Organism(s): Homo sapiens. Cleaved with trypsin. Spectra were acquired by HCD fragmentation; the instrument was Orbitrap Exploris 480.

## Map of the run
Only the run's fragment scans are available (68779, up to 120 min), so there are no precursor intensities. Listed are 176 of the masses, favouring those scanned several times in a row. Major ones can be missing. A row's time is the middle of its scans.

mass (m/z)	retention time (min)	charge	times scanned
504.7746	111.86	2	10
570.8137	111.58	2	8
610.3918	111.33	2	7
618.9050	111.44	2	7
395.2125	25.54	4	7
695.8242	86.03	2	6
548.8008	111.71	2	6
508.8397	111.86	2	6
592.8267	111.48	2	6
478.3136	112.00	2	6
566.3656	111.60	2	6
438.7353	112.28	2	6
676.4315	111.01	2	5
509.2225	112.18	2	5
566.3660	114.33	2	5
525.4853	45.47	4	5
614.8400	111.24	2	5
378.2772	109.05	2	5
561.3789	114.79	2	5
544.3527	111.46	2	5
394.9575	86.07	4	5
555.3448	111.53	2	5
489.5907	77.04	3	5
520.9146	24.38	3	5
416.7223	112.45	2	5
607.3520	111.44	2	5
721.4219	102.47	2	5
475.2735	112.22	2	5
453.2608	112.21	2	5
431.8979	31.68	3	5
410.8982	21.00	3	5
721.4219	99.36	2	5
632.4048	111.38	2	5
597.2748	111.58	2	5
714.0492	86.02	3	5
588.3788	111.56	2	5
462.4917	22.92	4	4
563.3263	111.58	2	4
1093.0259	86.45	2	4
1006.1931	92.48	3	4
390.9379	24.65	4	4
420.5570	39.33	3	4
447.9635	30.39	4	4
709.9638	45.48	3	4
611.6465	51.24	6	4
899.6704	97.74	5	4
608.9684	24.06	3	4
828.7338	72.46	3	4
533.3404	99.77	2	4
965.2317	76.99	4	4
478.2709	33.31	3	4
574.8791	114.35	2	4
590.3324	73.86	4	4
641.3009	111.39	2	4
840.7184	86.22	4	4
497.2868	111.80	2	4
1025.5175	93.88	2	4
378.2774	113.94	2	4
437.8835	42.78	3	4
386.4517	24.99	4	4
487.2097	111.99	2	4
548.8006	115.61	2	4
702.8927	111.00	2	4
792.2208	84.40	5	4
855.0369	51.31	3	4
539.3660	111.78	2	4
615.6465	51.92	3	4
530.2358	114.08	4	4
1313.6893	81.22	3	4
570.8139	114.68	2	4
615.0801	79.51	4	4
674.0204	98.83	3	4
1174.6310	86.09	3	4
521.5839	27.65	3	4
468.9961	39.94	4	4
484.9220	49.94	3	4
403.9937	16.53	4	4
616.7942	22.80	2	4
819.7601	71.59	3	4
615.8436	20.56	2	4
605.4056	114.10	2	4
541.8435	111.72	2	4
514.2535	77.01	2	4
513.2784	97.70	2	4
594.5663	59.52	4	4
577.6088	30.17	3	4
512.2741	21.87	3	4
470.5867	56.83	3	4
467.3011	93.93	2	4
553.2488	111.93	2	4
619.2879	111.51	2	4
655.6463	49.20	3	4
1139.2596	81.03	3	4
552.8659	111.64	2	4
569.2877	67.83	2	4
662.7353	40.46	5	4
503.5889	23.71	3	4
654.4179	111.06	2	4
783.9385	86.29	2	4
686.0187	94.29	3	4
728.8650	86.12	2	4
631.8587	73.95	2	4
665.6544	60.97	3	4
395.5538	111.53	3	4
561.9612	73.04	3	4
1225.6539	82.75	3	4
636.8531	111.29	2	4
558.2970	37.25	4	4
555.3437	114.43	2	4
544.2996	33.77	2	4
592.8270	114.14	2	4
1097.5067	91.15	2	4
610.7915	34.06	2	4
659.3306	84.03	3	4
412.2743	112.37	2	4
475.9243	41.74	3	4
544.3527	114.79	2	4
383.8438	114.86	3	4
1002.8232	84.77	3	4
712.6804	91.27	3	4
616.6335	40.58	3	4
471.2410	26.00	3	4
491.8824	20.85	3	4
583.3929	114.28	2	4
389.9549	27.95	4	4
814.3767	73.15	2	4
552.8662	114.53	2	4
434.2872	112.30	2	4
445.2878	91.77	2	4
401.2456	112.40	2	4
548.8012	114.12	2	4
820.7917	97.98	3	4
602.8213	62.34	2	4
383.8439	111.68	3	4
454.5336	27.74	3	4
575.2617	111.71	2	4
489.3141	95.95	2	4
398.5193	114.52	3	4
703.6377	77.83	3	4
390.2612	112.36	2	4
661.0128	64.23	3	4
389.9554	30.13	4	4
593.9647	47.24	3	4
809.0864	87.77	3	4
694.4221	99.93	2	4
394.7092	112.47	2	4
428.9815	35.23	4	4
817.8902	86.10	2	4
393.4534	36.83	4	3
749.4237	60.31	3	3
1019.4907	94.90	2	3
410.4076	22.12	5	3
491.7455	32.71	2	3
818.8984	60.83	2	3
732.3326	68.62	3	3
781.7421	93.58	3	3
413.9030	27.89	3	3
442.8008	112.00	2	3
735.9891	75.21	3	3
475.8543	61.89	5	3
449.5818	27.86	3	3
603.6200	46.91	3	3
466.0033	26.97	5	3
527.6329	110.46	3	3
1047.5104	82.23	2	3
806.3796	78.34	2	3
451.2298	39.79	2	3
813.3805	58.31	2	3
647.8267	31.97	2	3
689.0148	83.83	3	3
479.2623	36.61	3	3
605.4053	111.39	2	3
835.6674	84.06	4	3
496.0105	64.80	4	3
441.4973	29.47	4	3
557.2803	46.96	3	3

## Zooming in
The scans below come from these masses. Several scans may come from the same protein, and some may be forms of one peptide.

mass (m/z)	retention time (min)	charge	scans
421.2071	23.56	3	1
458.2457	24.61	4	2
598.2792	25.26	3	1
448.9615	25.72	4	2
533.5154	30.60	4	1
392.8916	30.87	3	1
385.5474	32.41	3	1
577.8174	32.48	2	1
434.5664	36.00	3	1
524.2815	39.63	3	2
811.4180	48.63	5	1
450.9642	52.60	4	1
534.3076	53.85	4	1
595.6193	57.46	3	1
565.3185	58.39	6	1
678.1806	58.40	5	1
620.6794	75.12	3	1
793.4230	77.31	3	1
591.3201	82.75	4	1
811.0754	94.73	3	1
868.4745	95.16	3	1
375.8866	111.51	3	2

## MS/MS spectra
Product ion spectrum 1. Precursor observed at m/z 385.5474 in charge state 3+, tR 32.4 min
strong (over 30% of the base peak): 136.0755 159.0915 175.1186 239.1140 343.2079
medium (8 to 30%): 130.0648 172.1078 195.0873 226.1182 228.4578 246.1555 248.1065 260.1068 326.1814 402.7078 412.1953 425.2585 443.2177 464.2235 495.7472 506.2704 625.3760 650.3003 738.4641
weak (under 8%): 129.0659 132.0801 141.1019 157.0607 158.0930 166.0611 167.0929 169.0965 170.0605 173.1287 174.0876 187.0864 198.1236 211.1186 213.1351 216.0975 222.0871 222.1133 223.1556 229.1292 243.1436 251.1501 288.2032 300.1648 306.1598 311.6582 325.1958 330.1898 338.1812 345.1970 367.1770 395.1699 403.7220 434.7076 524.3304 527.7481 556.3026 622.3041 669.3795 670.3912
Candidate peptides:
#1 NSSQLTVHLR, high, 99%
Protein: Zinc finger protein 64 (ZFP64, Q9NTW7)
Peak annotations:
mz,ion
175.1186,y1
425.2585,y3
625.3760,y5
738.4641,y6
524.3304,y4
158.0930,y1-NH3
288.2032,y2
174.0876,a2
213.1351,y3^2
Probable second peptide in the scan: THPQWYPAR, 3+, precursor 385.86. Ions: b2 239.1140, y2 246.1555, y3 343.2079, b4 464.2235, y4 506.2704, b5 650.3003

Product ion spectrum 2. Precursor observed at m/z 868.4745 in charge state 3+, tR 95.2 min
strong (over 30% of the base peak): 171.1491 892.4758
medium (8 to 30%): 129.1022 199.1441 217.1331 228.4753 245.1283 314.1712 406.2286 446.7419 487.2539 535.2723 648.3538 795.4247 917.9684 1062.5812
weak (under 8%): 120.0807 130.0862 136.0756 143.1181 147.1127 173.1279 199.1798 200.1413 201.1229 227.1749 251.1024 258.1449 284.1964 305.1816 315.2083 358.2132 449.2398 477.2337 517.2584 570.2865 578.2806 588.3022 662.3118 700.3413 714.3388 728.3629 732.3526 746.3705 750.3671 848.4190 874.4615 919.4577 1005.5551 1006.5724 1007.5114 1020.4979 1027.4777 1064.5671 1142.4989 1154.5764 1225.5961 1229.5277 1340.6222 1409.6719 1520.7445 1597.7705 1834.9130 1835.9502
Candidate peptides:
#1 LIGLSATLPNYEDVATFLRVDPAK, low, 60%
Protein: U5 small nuclear ribonucleoprotein 200 kDa helicase (SNRNP200, O75643), if the peptide is right
Peak annotations:
mz,ion
129.1022,y1-H2O
917.9684,y16^2
120.0807,imm(F)
199.1798,a2
136.0756,imm(Y)
284.1964,b3
227.1749,b2
147.1127,y1
201.1229,y2-NH3
130.0862,y1-NH3
Probable second peptide in the scan: VVDYTTAKEFADSLGIPFLETSAK, 3+, precursor 868.12. Ions: b2 199.1441, y3 305.1816, b3 314.1712, y4 406.2286, b4 477.2337, y5 535.2723, b5 578.2806, y6 648.3538, b7 750.3671, y7 795.4247, y8 892.4758, y9 1005.5551, y10 1062.5812, b10 1154.5764, b15 1597.7705

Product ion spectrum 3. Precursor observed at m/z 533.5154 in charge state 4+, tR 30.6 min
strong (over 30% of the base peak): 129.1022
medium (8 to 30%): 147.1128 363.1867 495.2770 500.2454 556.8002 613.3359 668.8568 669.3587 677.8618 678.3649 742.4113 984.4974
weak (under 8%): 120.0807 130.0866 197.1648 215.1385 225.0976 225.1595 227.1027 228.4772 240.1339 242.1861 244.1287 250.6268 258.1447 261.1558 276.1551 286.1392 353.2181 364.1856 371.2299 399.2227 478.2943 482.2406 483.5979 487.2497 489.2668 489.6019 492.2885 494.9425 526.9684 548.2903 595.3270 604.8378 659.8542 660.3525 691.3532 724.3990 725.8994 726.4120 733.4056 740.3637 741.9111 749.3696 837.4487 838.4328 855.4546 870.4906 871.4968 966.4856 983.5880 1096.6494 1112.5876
Candidate peptides:
#1 RKEGTSVLEHTSDGFPENK, fairly high, 90%
Protein: U3 small nucleolar RNA-associated protein 15 homolog (UTP15, Q8TED0)
Peak annotations:
mz,ion
129.1022,y1-H2O
147.1128,y1
120.0807,imm(F)
130.0866,y1-NH3
487.2497,y4
749.3696,b14^2
244.1287,y4^2
261.1558,y2
871.4968,b8
740.3637,b14-H2O^2
Probable second peptide in the scan: LKEIKEELLHSEK, 3+, precursor 532.64. Ions: b2 242.1861, y2 276.1551, y3 363.1867, b3 371.2299, y4 500.2454, y6 726.4120, y7 855.4546, b7 870.4906, y8 984.4974, y9 1112.5876

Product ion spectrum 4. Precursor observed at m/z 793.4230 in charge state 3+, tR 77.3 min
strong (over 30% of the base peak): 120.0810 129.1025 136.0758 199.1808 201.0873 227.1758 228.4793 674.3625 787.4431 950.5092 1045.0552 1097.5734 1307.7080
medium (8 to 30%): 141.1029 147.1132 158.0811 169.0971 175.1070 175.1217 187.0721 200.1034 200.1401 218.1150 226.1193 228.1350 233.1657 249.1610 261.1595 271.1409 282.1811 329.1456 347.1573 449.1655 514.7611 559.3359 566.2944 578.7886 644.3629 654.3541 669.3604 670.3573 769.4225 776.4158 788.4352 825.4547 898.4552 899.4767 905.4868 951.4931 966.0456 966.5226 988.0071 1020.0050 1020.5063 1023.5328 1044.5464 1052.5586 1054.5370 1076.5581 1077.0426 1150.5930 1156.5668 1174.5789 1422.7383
Candidate peptides:
#1 LILSTDTLEELKEIDKGM[+15.9949]WK, fairly high, 90%
Protein: Ubiquinol-cytochrome c reductase complex assembly factor 2 (UQCC2, Q9BRT2)
Peak annotations:
mz,ion
199.1808,a2
129.1025,y1-H2O
227.1758,b2
1097.5734,b10-H2O
1020.5063,y17^2 isotope
147.1132,y1
1020.0050,y17^2
1023.5328,b18^2
988.0071,y17-CH4SO^2
1150.5930,y9

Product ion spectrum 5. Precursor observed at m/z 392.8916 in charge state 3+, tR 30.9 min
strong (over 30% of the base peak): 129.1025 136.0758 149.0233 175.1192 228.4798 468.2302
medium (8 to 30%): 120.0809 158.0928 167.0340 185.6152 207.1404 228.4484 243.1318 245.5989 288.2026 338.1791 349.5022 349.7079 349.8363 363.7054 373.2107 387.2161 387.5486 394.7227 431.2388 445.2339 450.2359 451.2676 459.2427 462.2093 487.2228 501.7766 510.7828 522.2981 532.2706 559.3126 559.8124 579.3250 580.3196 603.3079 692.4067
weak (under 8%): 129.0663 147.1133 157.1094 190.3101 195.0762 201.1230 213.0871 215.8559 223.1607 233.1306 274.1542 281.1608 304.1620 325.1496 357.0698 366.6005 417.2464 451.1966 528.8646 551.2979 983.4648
Candidate peptides:
#1 RGRDLGAYLR, high, 99%
Protein: Ubiquinol-cytochrome c reductase complex assembly factor 2 (UQCC2, Q9BRT2)
Peak annotations:
mz,ion
175.1192,y1
136.0758,imm(Y)
468.2302,b4-NH3
243.1318,b4^2
445.2339,b8^2
510.7828,y9^2
387.5486,precursor-NH3^3 isotope
387.2161,precursor-NH3^3
579.3250,y5
692.4067,y6
363.7054,b7^2
501.7766,b9^2
158.0928,y1-NH3
451.2676,y3
522.2981,y4
288.2026,y2
157.1094,y1-H2O

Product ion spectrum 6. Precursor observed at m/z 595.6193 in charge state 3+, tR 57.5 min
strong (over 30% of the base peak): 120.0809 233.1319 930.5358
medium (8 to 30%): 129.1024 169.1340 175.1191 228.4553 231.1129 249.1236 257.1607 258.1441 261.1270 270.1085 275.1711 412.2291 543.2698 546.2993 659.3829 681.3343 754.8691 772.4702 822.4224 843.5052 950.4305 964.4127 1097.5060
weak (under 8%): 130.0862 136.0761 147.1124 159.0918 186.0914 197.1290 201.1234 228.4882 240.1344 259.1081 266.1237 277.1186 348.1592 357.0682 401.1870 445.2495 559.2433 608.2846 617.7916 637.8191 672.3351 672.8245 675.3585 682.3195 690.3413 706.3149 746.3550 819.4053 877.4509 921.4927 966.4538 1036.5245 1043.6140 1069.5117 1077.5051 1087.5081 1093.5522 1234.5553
Candidate peptides:
#1 EFFSERADLFMHQK, high, 99%
Protein: Zinc finger protein 664 (ZNF664, Q8N3J9)
Peak annotations:
mz,ion
120.0809,imm(F)
249.1236,a2
681.3343,y11^2
129.1024,y1-H2O
754.8691,y12^2
964.4127,b8-H2O
412.2291,y3
258.1441,y2-NH3
257.1607,y2-H2O
543.2698,y4
275.1711,y2
690.3413,y5
672.8245,y11-NH3^2
819.4053,y13-H2O^2
746.3550,y12-NH3^2
266.1237,internal HQ
147.1124,y1
277.1186,b2
672.3351,y11-H2O^2
130.0862,y1-NH3
259.1081,b2-H2O
637.8191,y10^2
1077.5051,b9-H2O
Probable second peptide in the scan: M[+15.9949]LSALLTGVNR, 2+, precursor 595.83. Ions: y1 175.1191, b2 261.1270, b3 348.1592, y4 445.2495, y5 546.2993, y6 659.3829, y7 772.4702, y8 843.5052, y9 930.5358, y10 1043.6140

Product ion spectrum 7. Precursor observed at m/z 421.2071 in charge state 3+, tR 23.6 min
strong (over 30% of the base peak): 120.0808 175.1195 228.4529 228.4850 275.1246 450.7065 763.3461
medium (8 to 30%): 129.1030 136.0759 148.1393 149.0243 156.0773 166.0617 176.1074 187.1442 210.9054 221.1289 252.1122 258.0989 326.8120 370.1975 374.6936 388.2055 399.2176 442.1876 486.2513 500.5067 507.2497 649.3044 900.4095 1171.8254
Candidate peptides:
#1 FTIHNYSHSR, high, 99%
Protein: Zinc finger protein PLAGL1 (PLAGL1, Q9UM63)
Peak annotations:
mz,ion
120.0808,imm(F)
450.7065,y7^2
763.3461,y6
175.1195,y1
136.0759,imm(Y)
649.3044,y5
399.2176,y3
486.2513,y4
900.4095,y7
221.1289,a2
507.2497,y8^2
442.1876,y7-NH3^2

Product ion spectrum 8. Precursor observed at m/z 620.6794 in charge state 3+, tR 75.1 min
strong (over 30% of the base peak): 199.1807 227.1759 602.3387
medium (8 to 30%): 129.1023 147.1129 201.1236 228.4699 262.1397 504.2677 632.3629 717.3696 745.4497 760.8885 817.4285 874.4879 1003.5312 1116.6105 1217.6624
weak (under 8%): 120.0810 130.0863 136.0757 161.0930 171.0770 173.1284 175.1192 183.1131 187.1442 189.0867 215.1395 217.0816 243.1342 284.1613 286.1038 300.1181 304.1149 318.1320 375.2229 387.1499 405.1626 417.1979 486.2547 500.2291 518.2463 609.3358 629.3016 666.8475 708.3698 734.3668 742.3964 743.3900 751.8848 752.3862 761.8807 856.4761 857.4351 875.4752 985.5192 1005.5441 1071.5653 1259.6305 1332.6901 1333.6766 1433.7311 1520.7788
Against scan 4, this peptide measures about 518.23 Da lighter. Recurring here: that scan's b2 and y1. Shifted by that mass, divided by the ion's charge: scan 4's y9 to 632.3629 (y5 here), y17^2 to 760.8885 (y13^2 here).
Candidate peptides:
#1 LILSTDTLEELKEIDK, high, 99%
Protein: Ubiquinol-cytochrome c reductase complex assembly factor 2 (UQCC2, Q9BRT2)
Peak annotations:
mz,ion
199.1807,a2
227.1759,b2
1003.5312,y8
760.8885,y13^2
201.1236,internal LS
262.1397,y2
874.4879,y7
129.1023,y1-H2O
817.4285,y14^2
717.3696,y12^2
147.1129,y1
1116.6105,y9
504.2677,y4
632.3629,y5
1217.6624,y10
745.4497,y6
1332.6901,y11
173.1284,internal LS-CO
130.0863,y1-NH3
375.2229,y3
708.3698,y12-H2O^2
217.0816,internal TD
666.8475,y11^2
405.1626,internal STDT
189.0867,internal ST
609.3358,y10^2
985.5192,y8-H2O
304.1149,internal STD
300.1181,internal TDT-H2O
486.2547,y4-H2O
318.1320,internal TDT
752.3862,y13-H2O^2 isotope
286.1038,internal STD-H2O
1433.7311,y12
751.8848,y13-H2O^2
1520.7788,y13
417.1979,internal LSTD
215.1395,internal TL
856.4761,y7-H2O
183.1131,internal LS-H2O
187.1442,internal TL-CO
171.0770,internal ST-H2O
161.0930,internal ST-CO
243.1342,internal LE

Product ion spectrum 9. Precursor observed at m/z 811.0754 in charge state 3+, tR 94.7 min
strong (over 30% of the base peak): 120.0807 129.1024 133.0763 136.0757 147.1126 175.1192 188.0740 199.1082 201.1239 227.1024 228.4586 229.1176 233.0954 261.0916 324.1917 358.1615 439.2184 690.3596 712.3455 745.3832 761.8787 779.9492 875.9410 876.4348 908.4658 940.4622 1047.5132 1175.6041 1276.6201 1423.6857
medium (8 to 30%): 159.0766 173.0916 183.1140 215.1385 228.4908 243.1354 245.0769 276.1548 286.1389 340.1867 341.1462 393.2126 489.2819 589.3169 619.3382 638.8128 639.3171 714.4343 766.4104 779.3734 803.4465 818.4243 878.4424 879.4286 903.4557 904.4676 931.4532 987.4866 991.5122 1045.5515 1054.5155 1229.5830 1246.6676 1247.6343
Candidate peptides:
#1 [-17.0265]-QVLDLEDLVFTQGSHFMANKR, high, 99%
Protein: U5 small nuclear ribonucleoprotein 200 kDa helicase (SNRNP200, O75643)
Peak annotations:
mz,ion
439.2184,b4
712.3455,y12^2
120.0807,imm(F)
1047.5132,y9
876.4348,y15^2 isotope
761.8787,y13^2
1276.6201,y11
940.4622,y16^2
175.1192,y1
875.9410,y15^2
324.1917,b3
358.1615,internal DLE
1423.6857,y12
639.3171,y11^2 isotope
638.8128,y11^2
1054.5155,y18^2
818.4243,y14^2
991.5122,b9-NH3
931.4532,y16-H2O^2
903.4557,y7
766.4104,y6
183.1140,a2
619.3382,y5

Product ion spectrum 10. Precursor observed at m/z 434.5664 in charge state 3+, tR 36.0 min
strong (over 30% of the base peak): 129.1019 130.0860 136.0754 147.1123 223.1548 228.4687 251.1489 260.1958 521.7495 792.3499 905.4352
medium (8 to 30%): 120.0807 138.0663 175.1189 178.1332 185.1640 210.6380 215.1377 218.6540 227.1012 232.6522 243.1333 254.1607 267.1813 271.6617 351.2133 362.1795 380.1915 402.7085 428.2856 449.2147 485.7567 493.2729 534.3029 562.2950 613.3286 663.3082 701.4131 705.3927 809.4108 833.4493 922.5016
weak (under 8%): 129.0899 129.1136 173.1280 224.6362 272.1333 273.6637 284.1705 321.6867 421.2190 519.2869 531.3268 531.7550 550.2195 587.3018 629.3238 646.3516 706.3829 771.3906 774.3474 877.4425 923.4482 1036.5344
Candidate peptides:
#1 HLELYDRDLK, high, 99%
Protein: U3 small nucleolar RNA-associated protein 15 homolog (UTP15, Q8TED0)
Peak annotations:
mz,ion
129.1019,y1-H2O
136.0754,imm(Y)
147.1123,y1
223.1548,a2
251.1489,b2
521.7495,b8^2
130.0860,y1-NH3
260.1958,y2
362.1795,b3-H2O
380.1915,b3
809.4108,y6
922.5016,y7
493.2729,b4
646.3516,y5
550.2195,internal YDRD
129.1136,imm(R)
629.3238,y5-NH3
531.3268,y4

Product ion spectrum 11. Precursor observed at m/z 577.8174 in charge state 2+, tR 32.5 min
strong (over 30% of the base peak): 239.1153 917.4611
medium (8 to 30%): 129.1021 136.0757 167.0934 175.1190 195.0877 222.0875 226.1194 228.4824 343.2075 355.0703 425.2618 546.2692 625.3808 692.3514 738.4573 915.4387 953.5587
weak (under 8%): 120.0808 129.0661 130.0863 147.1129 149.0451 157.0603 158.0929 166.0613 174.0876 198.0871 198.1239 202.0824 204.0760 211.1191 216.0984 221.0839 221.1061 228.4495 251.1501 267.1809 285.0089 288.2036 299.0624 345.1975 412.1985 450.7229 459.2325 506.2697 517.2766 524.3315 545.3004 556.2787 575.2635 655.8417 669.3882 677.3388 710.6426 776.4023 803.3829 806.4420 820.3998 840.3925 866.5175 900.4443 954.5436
The same neutral mass as scan 1, at another charge and at about the same time. Recurring here: scan 1's y1, y2, y3, y4, y5 and y6.
Candidate peptides:
#1 NSSQLTVHLR, high, 99%
Protein: Zinc finger protein 64 (ZFP64, Q9NTW7)
Peak annotations:
mz,ion
175.1190,y1
625.3808,y5
738.4573,y6
953.5587,y8
425.2618,y3
866.5175,y7
174.0876,a2
202.0824,b2
288.2036,y2
524.3315,y4
158.0929,y1-NH3

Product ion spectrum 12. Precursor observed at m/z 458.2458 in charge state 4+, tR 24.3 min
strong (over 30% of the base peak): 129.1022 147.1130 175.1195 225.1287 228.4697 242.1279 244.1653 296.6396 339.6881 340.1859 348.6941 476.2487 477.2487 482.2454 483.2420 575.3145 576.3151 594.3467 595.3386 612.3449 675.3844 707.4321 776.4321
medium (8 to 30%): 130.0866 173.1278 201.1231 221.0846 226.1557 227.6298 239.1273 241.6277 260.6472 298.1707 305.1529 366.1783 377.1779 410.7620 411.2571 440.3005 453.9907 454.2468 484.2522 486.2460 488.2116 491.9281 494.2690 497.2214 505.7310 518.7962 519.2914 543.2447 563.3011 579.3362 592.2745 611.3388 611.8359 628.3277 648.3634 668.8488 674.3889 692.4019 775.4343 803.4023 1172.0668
Candidate peptides:
#1 KDLHDANTDLIGRHPK, high, 99%
Protein: Monocarboxylate transporter 1 (SLC16A1, P53985)
Peak annotations:
mz,ion
244.1653,y2
129.1022,y1-H2O
296.6396,b5-NH3^2
340.1859,b3-NH3
594.3467,y5
147.1130,y1
477.2487,b4-NH3
707.4321,y6
239.1273,b4-NH3^2
226.1557,y2-H2O
305.1529,b5^2
410.7620,y7^2
497.2214,b9-NH3^2
491.9281,y13^3
518.7962,y9^2
668.8488,y12^2
494.2690,b4
130.0866,y1-NH3
505.7310,b9^2
453.9907,precursor-NH3^4
440.3005,internal LIGR
611.8359,y11^2 isotope
592.2745,b5-NH3
366.1783,internal DLH
611.3388,y11^2

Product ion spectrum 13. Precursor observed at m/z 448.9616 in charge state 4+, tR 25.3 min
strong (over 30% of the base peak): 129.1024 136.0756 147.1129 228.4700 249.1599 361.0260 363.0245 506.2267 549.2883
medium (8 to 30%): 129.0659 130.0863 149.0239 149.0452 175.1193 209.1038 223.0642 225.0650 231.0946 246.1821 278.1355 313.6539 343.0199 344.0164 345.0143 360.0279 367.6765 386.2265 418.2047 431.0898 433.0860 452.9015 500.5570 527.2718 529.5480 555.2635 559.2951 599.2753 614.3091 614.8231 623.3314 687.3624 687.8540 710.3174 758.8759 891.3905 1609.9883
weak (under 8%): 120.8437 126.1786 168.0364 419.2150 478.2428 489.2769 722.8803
Candidate peptides:
#1 IYPSREEYEAHQDR, fairly high, 90%
Protein: E3 ubiquitin-protein ligase RING1 (RING1, Q06587)
Peak annotations:
mz,ion
136.0756,imm(Y)
506.2267,y12^3
249.1599,a2
175.1193,y1
278.1355,y4^2
418.2047,y3
555.2635,y4
710.3174,y11^2
599.2753,internal PSREE
313.6539,y5^2

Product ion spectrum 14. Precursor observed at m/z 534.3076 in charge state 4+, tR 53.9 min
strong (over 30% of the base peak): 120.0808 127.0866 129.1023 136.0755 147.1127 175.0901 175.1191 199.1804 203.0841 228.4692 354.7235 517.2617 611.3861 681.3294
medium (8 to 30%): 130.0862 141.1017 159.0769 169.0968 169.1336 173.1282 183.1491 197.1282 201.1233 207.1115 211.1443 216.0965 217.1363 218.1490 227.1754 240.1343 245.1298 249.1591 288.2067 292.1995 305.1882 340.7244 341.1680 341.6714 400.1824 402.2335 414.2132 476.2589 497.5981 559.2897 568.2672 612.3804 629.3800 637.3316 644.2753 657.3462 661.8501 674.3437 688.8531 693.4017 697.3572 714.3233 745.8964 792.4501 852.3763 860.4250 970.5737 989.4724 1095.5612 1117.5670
Candidate peptides:
#1 LLERVPIPVKESIEEPSAK, high, 99%
Protein: U5 small nuclear ribonucleoprotein 200 kDa helicase (SNRNP200, O75643)
Peak annotations:
mz,ion
129.1023,y1-H2O
199.1804,a2
611.3861,b5
147.1127,y1
354.7235,b6^2
657.3462,y12^2
130.0862,y1-NH3
402.2335,y4
559.2897,y10^2
227.1754,b2
860.4250,y8
989.4724,y9
218.1490,y2
201.1233,y2-NH3
1117.5670,y10
629.3800,b11-NH3^2
476.2589,y13^3

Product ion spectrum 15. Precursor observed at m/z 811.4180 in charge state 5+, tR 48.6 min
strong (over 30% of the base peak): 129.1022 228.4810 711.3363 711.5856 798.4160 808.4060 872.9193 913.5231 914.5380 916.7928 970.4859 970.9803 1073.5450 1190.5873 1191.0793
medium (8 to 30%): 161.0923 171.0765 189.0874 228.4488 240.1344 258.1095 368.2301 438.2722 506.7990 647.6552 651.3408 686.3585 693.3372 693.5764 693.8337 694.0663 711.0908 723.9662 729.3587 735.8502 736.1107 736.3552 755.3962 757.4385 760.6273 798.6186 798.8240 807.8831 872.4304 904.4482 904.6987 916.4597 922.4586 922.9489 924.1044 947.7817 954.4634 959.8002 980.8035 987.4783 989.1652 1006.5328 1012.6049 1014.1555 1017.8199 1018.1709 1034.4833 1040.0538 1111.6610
Candidate peptides: unassigned

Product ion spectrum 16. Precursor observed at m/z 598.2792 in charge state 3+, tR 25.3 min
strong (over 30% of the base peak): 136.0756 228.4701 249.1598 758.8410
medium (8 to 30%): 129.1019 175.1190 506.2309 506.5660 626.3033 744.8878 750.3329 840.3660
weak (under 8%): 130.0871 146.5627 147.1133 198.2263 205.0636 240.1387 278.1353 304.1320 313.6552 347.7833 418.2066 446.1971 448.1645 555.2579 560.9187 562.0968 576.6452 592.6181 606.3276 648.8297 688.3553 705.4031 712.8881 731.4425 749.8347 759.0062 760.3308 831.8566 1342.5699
Same neutral mass as scan 13, in a different charge state and at about the same time. The peaks in common include scan 13's y1, y3, y4, y4^2, y5^2 and y12^3.
Candidate peptides:
#1 IYPSREEYEAHQDR, fairly high, 90%
Protein: E3 ubiquitin-protein ligase RING1 (RING1, Q06587)
Peak annotations:
mz,ion
758.8410,y12^2
136.0756,imm(Y)
249.1598,a2
840.3660,y13^2
175.1190,y1
506.5660,y12^3 isotope
506.2309,y12^3
626.3033,y5
750.3329,y12-NH3^2
313.6552,y5^2
831.8566,y13-NH3^2
555.2579,y4
278.1353,y4^2
749.8347,y12-H2O^2
418.2066,y3

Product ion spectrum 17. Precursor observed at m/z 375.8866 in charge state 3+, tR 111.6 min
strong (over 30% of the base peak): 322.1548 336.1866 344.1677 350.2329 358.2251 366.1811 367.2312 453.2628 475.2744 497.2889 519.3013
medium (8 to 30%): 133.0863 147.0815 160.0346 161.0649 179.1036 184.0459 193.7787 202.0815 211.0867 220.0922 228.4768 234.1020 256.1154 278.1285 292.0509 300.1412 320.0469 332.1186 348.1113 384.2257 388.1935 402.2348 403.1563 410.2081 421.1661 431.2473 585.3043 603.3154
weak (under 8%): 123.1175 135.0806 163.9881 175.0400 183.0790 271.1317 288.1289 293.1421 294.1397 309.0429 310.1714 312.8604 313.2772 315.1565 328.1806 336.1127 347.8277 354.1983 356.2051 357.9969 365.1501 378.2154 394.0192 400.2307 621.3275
Candidate peptides: no reliable match

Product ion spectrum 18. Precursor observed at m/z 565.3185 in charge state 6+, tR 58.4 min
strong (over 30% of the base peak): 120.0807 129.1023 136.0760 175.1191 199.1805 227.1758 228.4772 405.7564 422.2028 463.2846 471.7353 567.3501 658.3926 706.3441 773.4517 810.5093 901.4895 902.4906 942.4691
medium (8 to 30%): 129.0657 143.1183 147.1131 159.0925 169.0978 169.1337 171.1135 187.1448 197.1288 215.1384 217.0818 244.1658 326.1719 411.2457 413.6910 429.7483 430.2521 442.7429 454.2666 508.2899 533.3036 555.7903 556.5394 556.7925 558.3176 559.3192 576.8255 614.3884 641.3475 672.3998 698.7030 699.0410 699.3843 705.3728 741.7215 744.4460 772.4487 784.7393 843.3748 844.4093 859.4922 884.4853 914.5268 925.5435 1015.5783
Candidate peptides:
#1 KGYEEVHVPALKPKPFGSEEQLLPVEKLPK, fairly high, 90%
Protein: U5 small nuclear ribonucleoprotein 200 kDa helicase (SNRNP200, O75643)
Peak annotations:
mz,ion
902.4906,b16-NH3^2
129.1023,y1-H2O
810.5093,y7
405.7564,y7^2
422.2028,b7^2
120.0807,imm(F)
942.4691,b8
567.3501,internal PVEKL
136.0760,imm(Y)
706.3441,b6
471.7353,b8^2
555.7903,b10^2
147.1131,y1
454.2666,internal PVEK
741.7215,b20^3
244.1658,y2
699.0410,b19^3 isotope
169.0978,b2-NH3
614.3884,y5
413.6910,b7-NH3^2
326.1719,internal PVE
698.7030,b19^3
Probable second peptide in the scan: LLETLFVHR, 2+, precursor 564.33. Ions: y1 175.1191, b2 227.1758, y3 411.2457, y4 558.3176, y6 772.4487, y7 901.4895

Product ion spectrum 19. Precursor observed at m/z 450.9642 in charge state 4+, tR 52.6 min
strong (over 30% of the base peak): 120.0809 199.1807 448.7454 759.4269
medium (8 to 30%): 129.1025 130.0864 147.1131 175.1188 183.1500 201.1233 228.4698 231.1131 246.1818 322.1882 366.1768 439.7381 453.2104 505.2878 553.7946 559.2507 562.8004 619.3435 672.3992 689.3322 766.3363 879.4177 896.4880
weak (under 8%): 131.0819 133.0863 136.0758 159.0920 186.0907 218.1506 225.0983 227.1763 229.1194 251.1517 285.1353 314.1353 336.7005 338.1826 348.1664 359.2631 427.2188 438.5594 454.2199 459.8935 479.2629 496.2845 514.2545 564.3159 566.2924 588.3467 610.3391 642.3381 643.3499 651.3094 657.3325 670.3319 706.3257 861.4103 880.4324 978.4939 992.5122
Against scan 6, this peptide measures about 15.99 Da heavier. Shared peaks include scan 6's y1. Shifted by that mass, divided by the ion's charge: that scan's y5 to 706.3257, y11^2 to 689.3322.
Candidate peptides:
#1 EFFSERADLFM[+15.9949]HQK, low, 60%
Protein: Zinc finger protein 664 (ZNF664, Q8N3J9), if the peptide is right
Peak annotations:
mz,ion
120.0809,imm(F)
147.1131,y1
129.1025,y1-H2O
130.0864,y1-NH3
689.3322,y11^2
459.8935,y11^3
706.3257,y5
657.3325,y11-CH4SO^2
642.3381,y5-CH4SO

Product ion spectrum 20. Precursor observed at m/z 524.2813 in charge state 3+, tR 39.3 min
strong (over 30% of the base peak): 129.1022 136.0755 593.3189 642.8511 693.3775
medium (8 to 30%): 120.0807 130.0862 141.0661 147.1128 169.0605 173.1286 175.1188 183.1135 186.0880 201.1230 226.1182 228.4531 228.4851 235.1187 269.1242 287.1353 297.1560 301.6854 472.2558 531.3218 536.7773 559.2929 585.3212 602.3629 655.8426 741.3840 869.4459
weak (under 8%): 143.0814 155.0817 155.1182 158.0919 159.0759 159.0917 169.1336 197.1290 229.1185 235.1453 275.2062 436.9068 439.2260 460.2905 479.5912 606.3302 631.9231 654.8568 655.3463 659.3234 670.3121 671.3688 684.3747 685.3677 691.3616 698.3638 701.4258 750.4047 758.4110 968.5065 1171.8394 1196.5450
Candidate peptides:
#1 ANTVLERVEGAQQR, high, 99%
Protein: Proton-transporting V-type ATPase complex assembly regulator TMEM9 (TMEM9, Q9P0T7)
Peak annotations:
mz,ion
593.3189,y10^2
693.3775,y12^2
642.8511,y11^2
186.0880,b2
175.1188,y1
201.1230,internal TV
169.0605,b2-NH3
559.2929,y5
536.7773,y9^2
472.2558,y8^2
269.1242,b3-H2O
173.1286,internal TV-CO
183.1135,internal TV-H2O
287.1353,b3
158.0919,a2
684.3747,y12-H2O^2
750.4047,y13^2
Probable second peptide in the scan: DLDRIAGQVAAANKK, 3+, precursor 523.96. Ions: y1 147.1128, b2 229.1185, y2 275.2062, y4 460.2905, y5 531.3218, y6 602.3629, y7 701.4258, b7 741.3840, b8 869.4459

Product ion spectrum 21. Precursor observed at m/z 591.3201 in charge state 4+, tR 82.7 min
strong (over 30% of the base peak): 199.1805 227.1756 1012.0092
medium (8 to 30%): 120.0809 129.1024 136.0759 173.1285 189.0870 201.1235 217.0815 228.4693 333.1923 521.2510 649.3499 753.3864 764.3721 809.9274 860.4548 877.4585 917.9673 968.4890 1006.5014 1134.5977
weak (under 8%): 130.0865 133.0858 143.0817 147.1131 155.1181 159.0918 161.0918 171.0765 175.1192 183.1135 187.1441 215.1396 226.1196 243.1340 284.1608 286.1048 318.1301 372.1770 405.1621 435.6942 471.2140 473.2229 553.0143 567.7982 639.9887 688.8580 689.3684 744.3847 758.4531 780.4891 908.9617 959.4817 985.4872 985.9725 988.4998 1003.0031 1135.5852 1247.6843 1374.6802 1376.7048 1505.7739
Compared with scan 4, the neutral mass is about 16.00 Da lighter. Recurring here: that scan's b2 and y1. Shifted by that mass, divided by the ion's charge: scan 4's y9 to 1134.5977, y17^2 to 1012.0092.
Candidate peptides:
#1 LILSTDTLEELKEIDKGMWK, high, 99%
Protein: Ubiquinol-cytochrome c reductase complex assembly factor 2 (UQCC2, Q9BRT2)
Peak annotations:
mz,ion
199.1805,a2
227.1756,b2
1012.0092,y17^2
968.4890,y16^2
917.9673,y15^2
129.1024,y1-H2O
173.1285,internal LS-CO
860.4548,y14^2
1006.5014,y8
201.1235,internal LS
649.3499,y5
1134.5977,y9
753.3864,y12^2
189.0870,internal ST
809.9274,y13^2
333.1923,y2
217.0815,internal TD
521.2510,y4
877.4585,y7
764.3721,y6
1247.6843,y10
147.1131,y1
161.0918,internal ST-CO
187.1441,internal TL-CO
171.0765,internal ST-H2O
688.8580,y11^2
159.0918,imm(W)
744.3847,y12-H2O^2
1003.0031,y17-H2O^2
130.0865,y1-NH3
908.9617,y15-H2O^2
215.1396,internal TL
1505.7739,y12
318.1301,internal TDT
959.4817,y16-H2O^2
988.4998,y8-H2O
567.7982,y9^2
405.1621,internal STDT
183.1135,internal LS-H2O
372.1770,internal LEE
473.2229,internal TLEE
243.1340,internal LE

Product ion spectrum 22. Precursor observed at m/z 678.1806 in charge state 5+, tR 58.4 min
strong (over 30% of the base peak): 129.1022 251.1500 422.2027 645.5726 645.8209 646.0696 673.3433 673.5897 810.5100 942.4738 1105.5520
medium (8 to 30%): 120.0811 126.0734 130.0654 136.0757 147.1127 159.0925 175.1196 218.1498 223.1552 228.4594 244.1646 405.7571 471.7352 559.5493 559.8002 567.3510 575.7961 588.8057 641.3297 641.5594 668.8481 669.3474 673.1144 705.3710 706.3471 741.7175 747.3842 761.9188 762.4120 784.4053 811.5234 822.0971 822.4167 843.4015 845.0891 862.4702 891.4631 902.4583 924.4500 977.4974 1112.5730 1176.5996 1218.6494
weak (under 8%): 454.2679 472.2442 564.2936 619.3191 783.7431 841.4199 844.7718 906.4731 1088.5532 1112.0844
The same neutral mass as scan 18, at another charge and at about the same time. Recurring here: scan 18's b7^2, b8, b8^2, b20^3, y1, y2, y7 and y7^2.
Candidate peptides:
#1 KGYEEVHVPALKPKPFGSEEQLLPVEKLPK, fairly high, 90%
Protein: U5 small nuclear ribonucleoprotein 200 kDa helicase (SNRNP200, O75643)
Peak annotations:
mz,ion
810.5100,y7
129.1022,y1-H2O
422.2027,b7^2
942.4738,b8
784.4053,b21^3
567.3510,internal PVEKL
405.7571,y7^2
136.0757,imm(Y)
147.1127,y1
706.3471,b6
741.7175,b20^3
471.7352,b8^2
843.4015,b7
822.0971,b22^3
244.1646,y2
120.0811,imm(F)
924.4500,b8-H2O
454.2679,internal PVEK
1112.0844,b20^2

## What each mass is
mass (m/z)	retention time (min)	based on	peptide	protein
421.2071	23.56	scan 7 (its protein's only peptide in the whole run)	FTIHNYSHSR	PLAGL1 (rests on one peptide)
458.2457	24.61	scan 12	KDLHDANTDLIGRHPK	SLC16A1
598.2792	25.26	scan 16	IYPSREEYEAHQDR	RING1
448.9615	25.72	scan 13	IYPSREEYEAHQDR	RING1
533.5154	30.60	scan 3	RKEGTSVLEHTSDGFPENK	UTP15
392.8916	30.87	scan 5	RGRDLGAYLR	UQCC2
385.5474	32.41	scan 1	NSSQLTVHLR	ZFP64
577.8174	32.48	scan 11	NSSQLTVHLR	ZFP64
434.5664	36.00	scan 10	HLELYDRDLK	UTP15
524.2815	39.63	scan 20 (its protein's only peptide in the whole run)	ANTVLERVEGAQQR	TMEM9 (rests on one peptide)
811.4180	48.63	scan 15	unknown	-
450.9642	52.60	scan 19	EFFSERADLFM[+15.9949]HQK (uncertain)	ZNF664, if the peptide is right
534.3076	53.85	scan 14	LLERVPIPVKESIEEPSAK	SNRNP200
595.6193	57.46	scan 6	EFFSERADLFMHQK	ZNF664
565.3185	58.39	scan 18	KGYEEVHVPALKPKPFGSEEQLLPVEKLPK	SNRNP200
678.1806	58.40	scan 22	KGYEEVHVPALKPKPFGSEEQLLPVEKLPK	SNRNP200
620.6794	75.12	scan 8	LILSTDTLEELKEIDK	UQCC2
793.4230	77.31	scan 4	LILSTDTLEELKEIDKGM[+15.9949]WK	UQCC2
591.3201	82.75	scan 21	LILSTDTLEELKEIDKGMWK	UQCC2
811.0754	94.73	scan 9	[-17.0265]-QVLDLEDLVFTQGSHFMANKR	SNRNP200
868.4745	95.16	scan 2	LIGLSATLPNYEDVATFLRVDPAK (uncertain)	SNRNP200, if the peptide is right
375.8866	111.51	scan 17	unknown	-

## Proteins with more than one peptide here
- Scans 3 and 10: 2 peptides of U3 small nucleolar RNA-associated protein 15 homolog (UTP15, Q8TED0). These scans cover residues 360-369 and 496-514 of its 518 residues.
- Scans 4, 5, 8 and 21: 3 peptides of Ubiquinol-cytochrome c reductase complex assembly factor 2 (UQCC2, Q9BRT2). These scans cover residues 23-32 and 90-109 of its 126 residues.
- Scans 9, 14, 18 and 22: 3 peptides of U5 small nuclear ribonucleoprotein 200 kDa helicase (SNRNP200, O75643). These scans cover residues 407-427, 440-469 and 1040-1058 of its 2136 residues. Scan 2 may belong here too.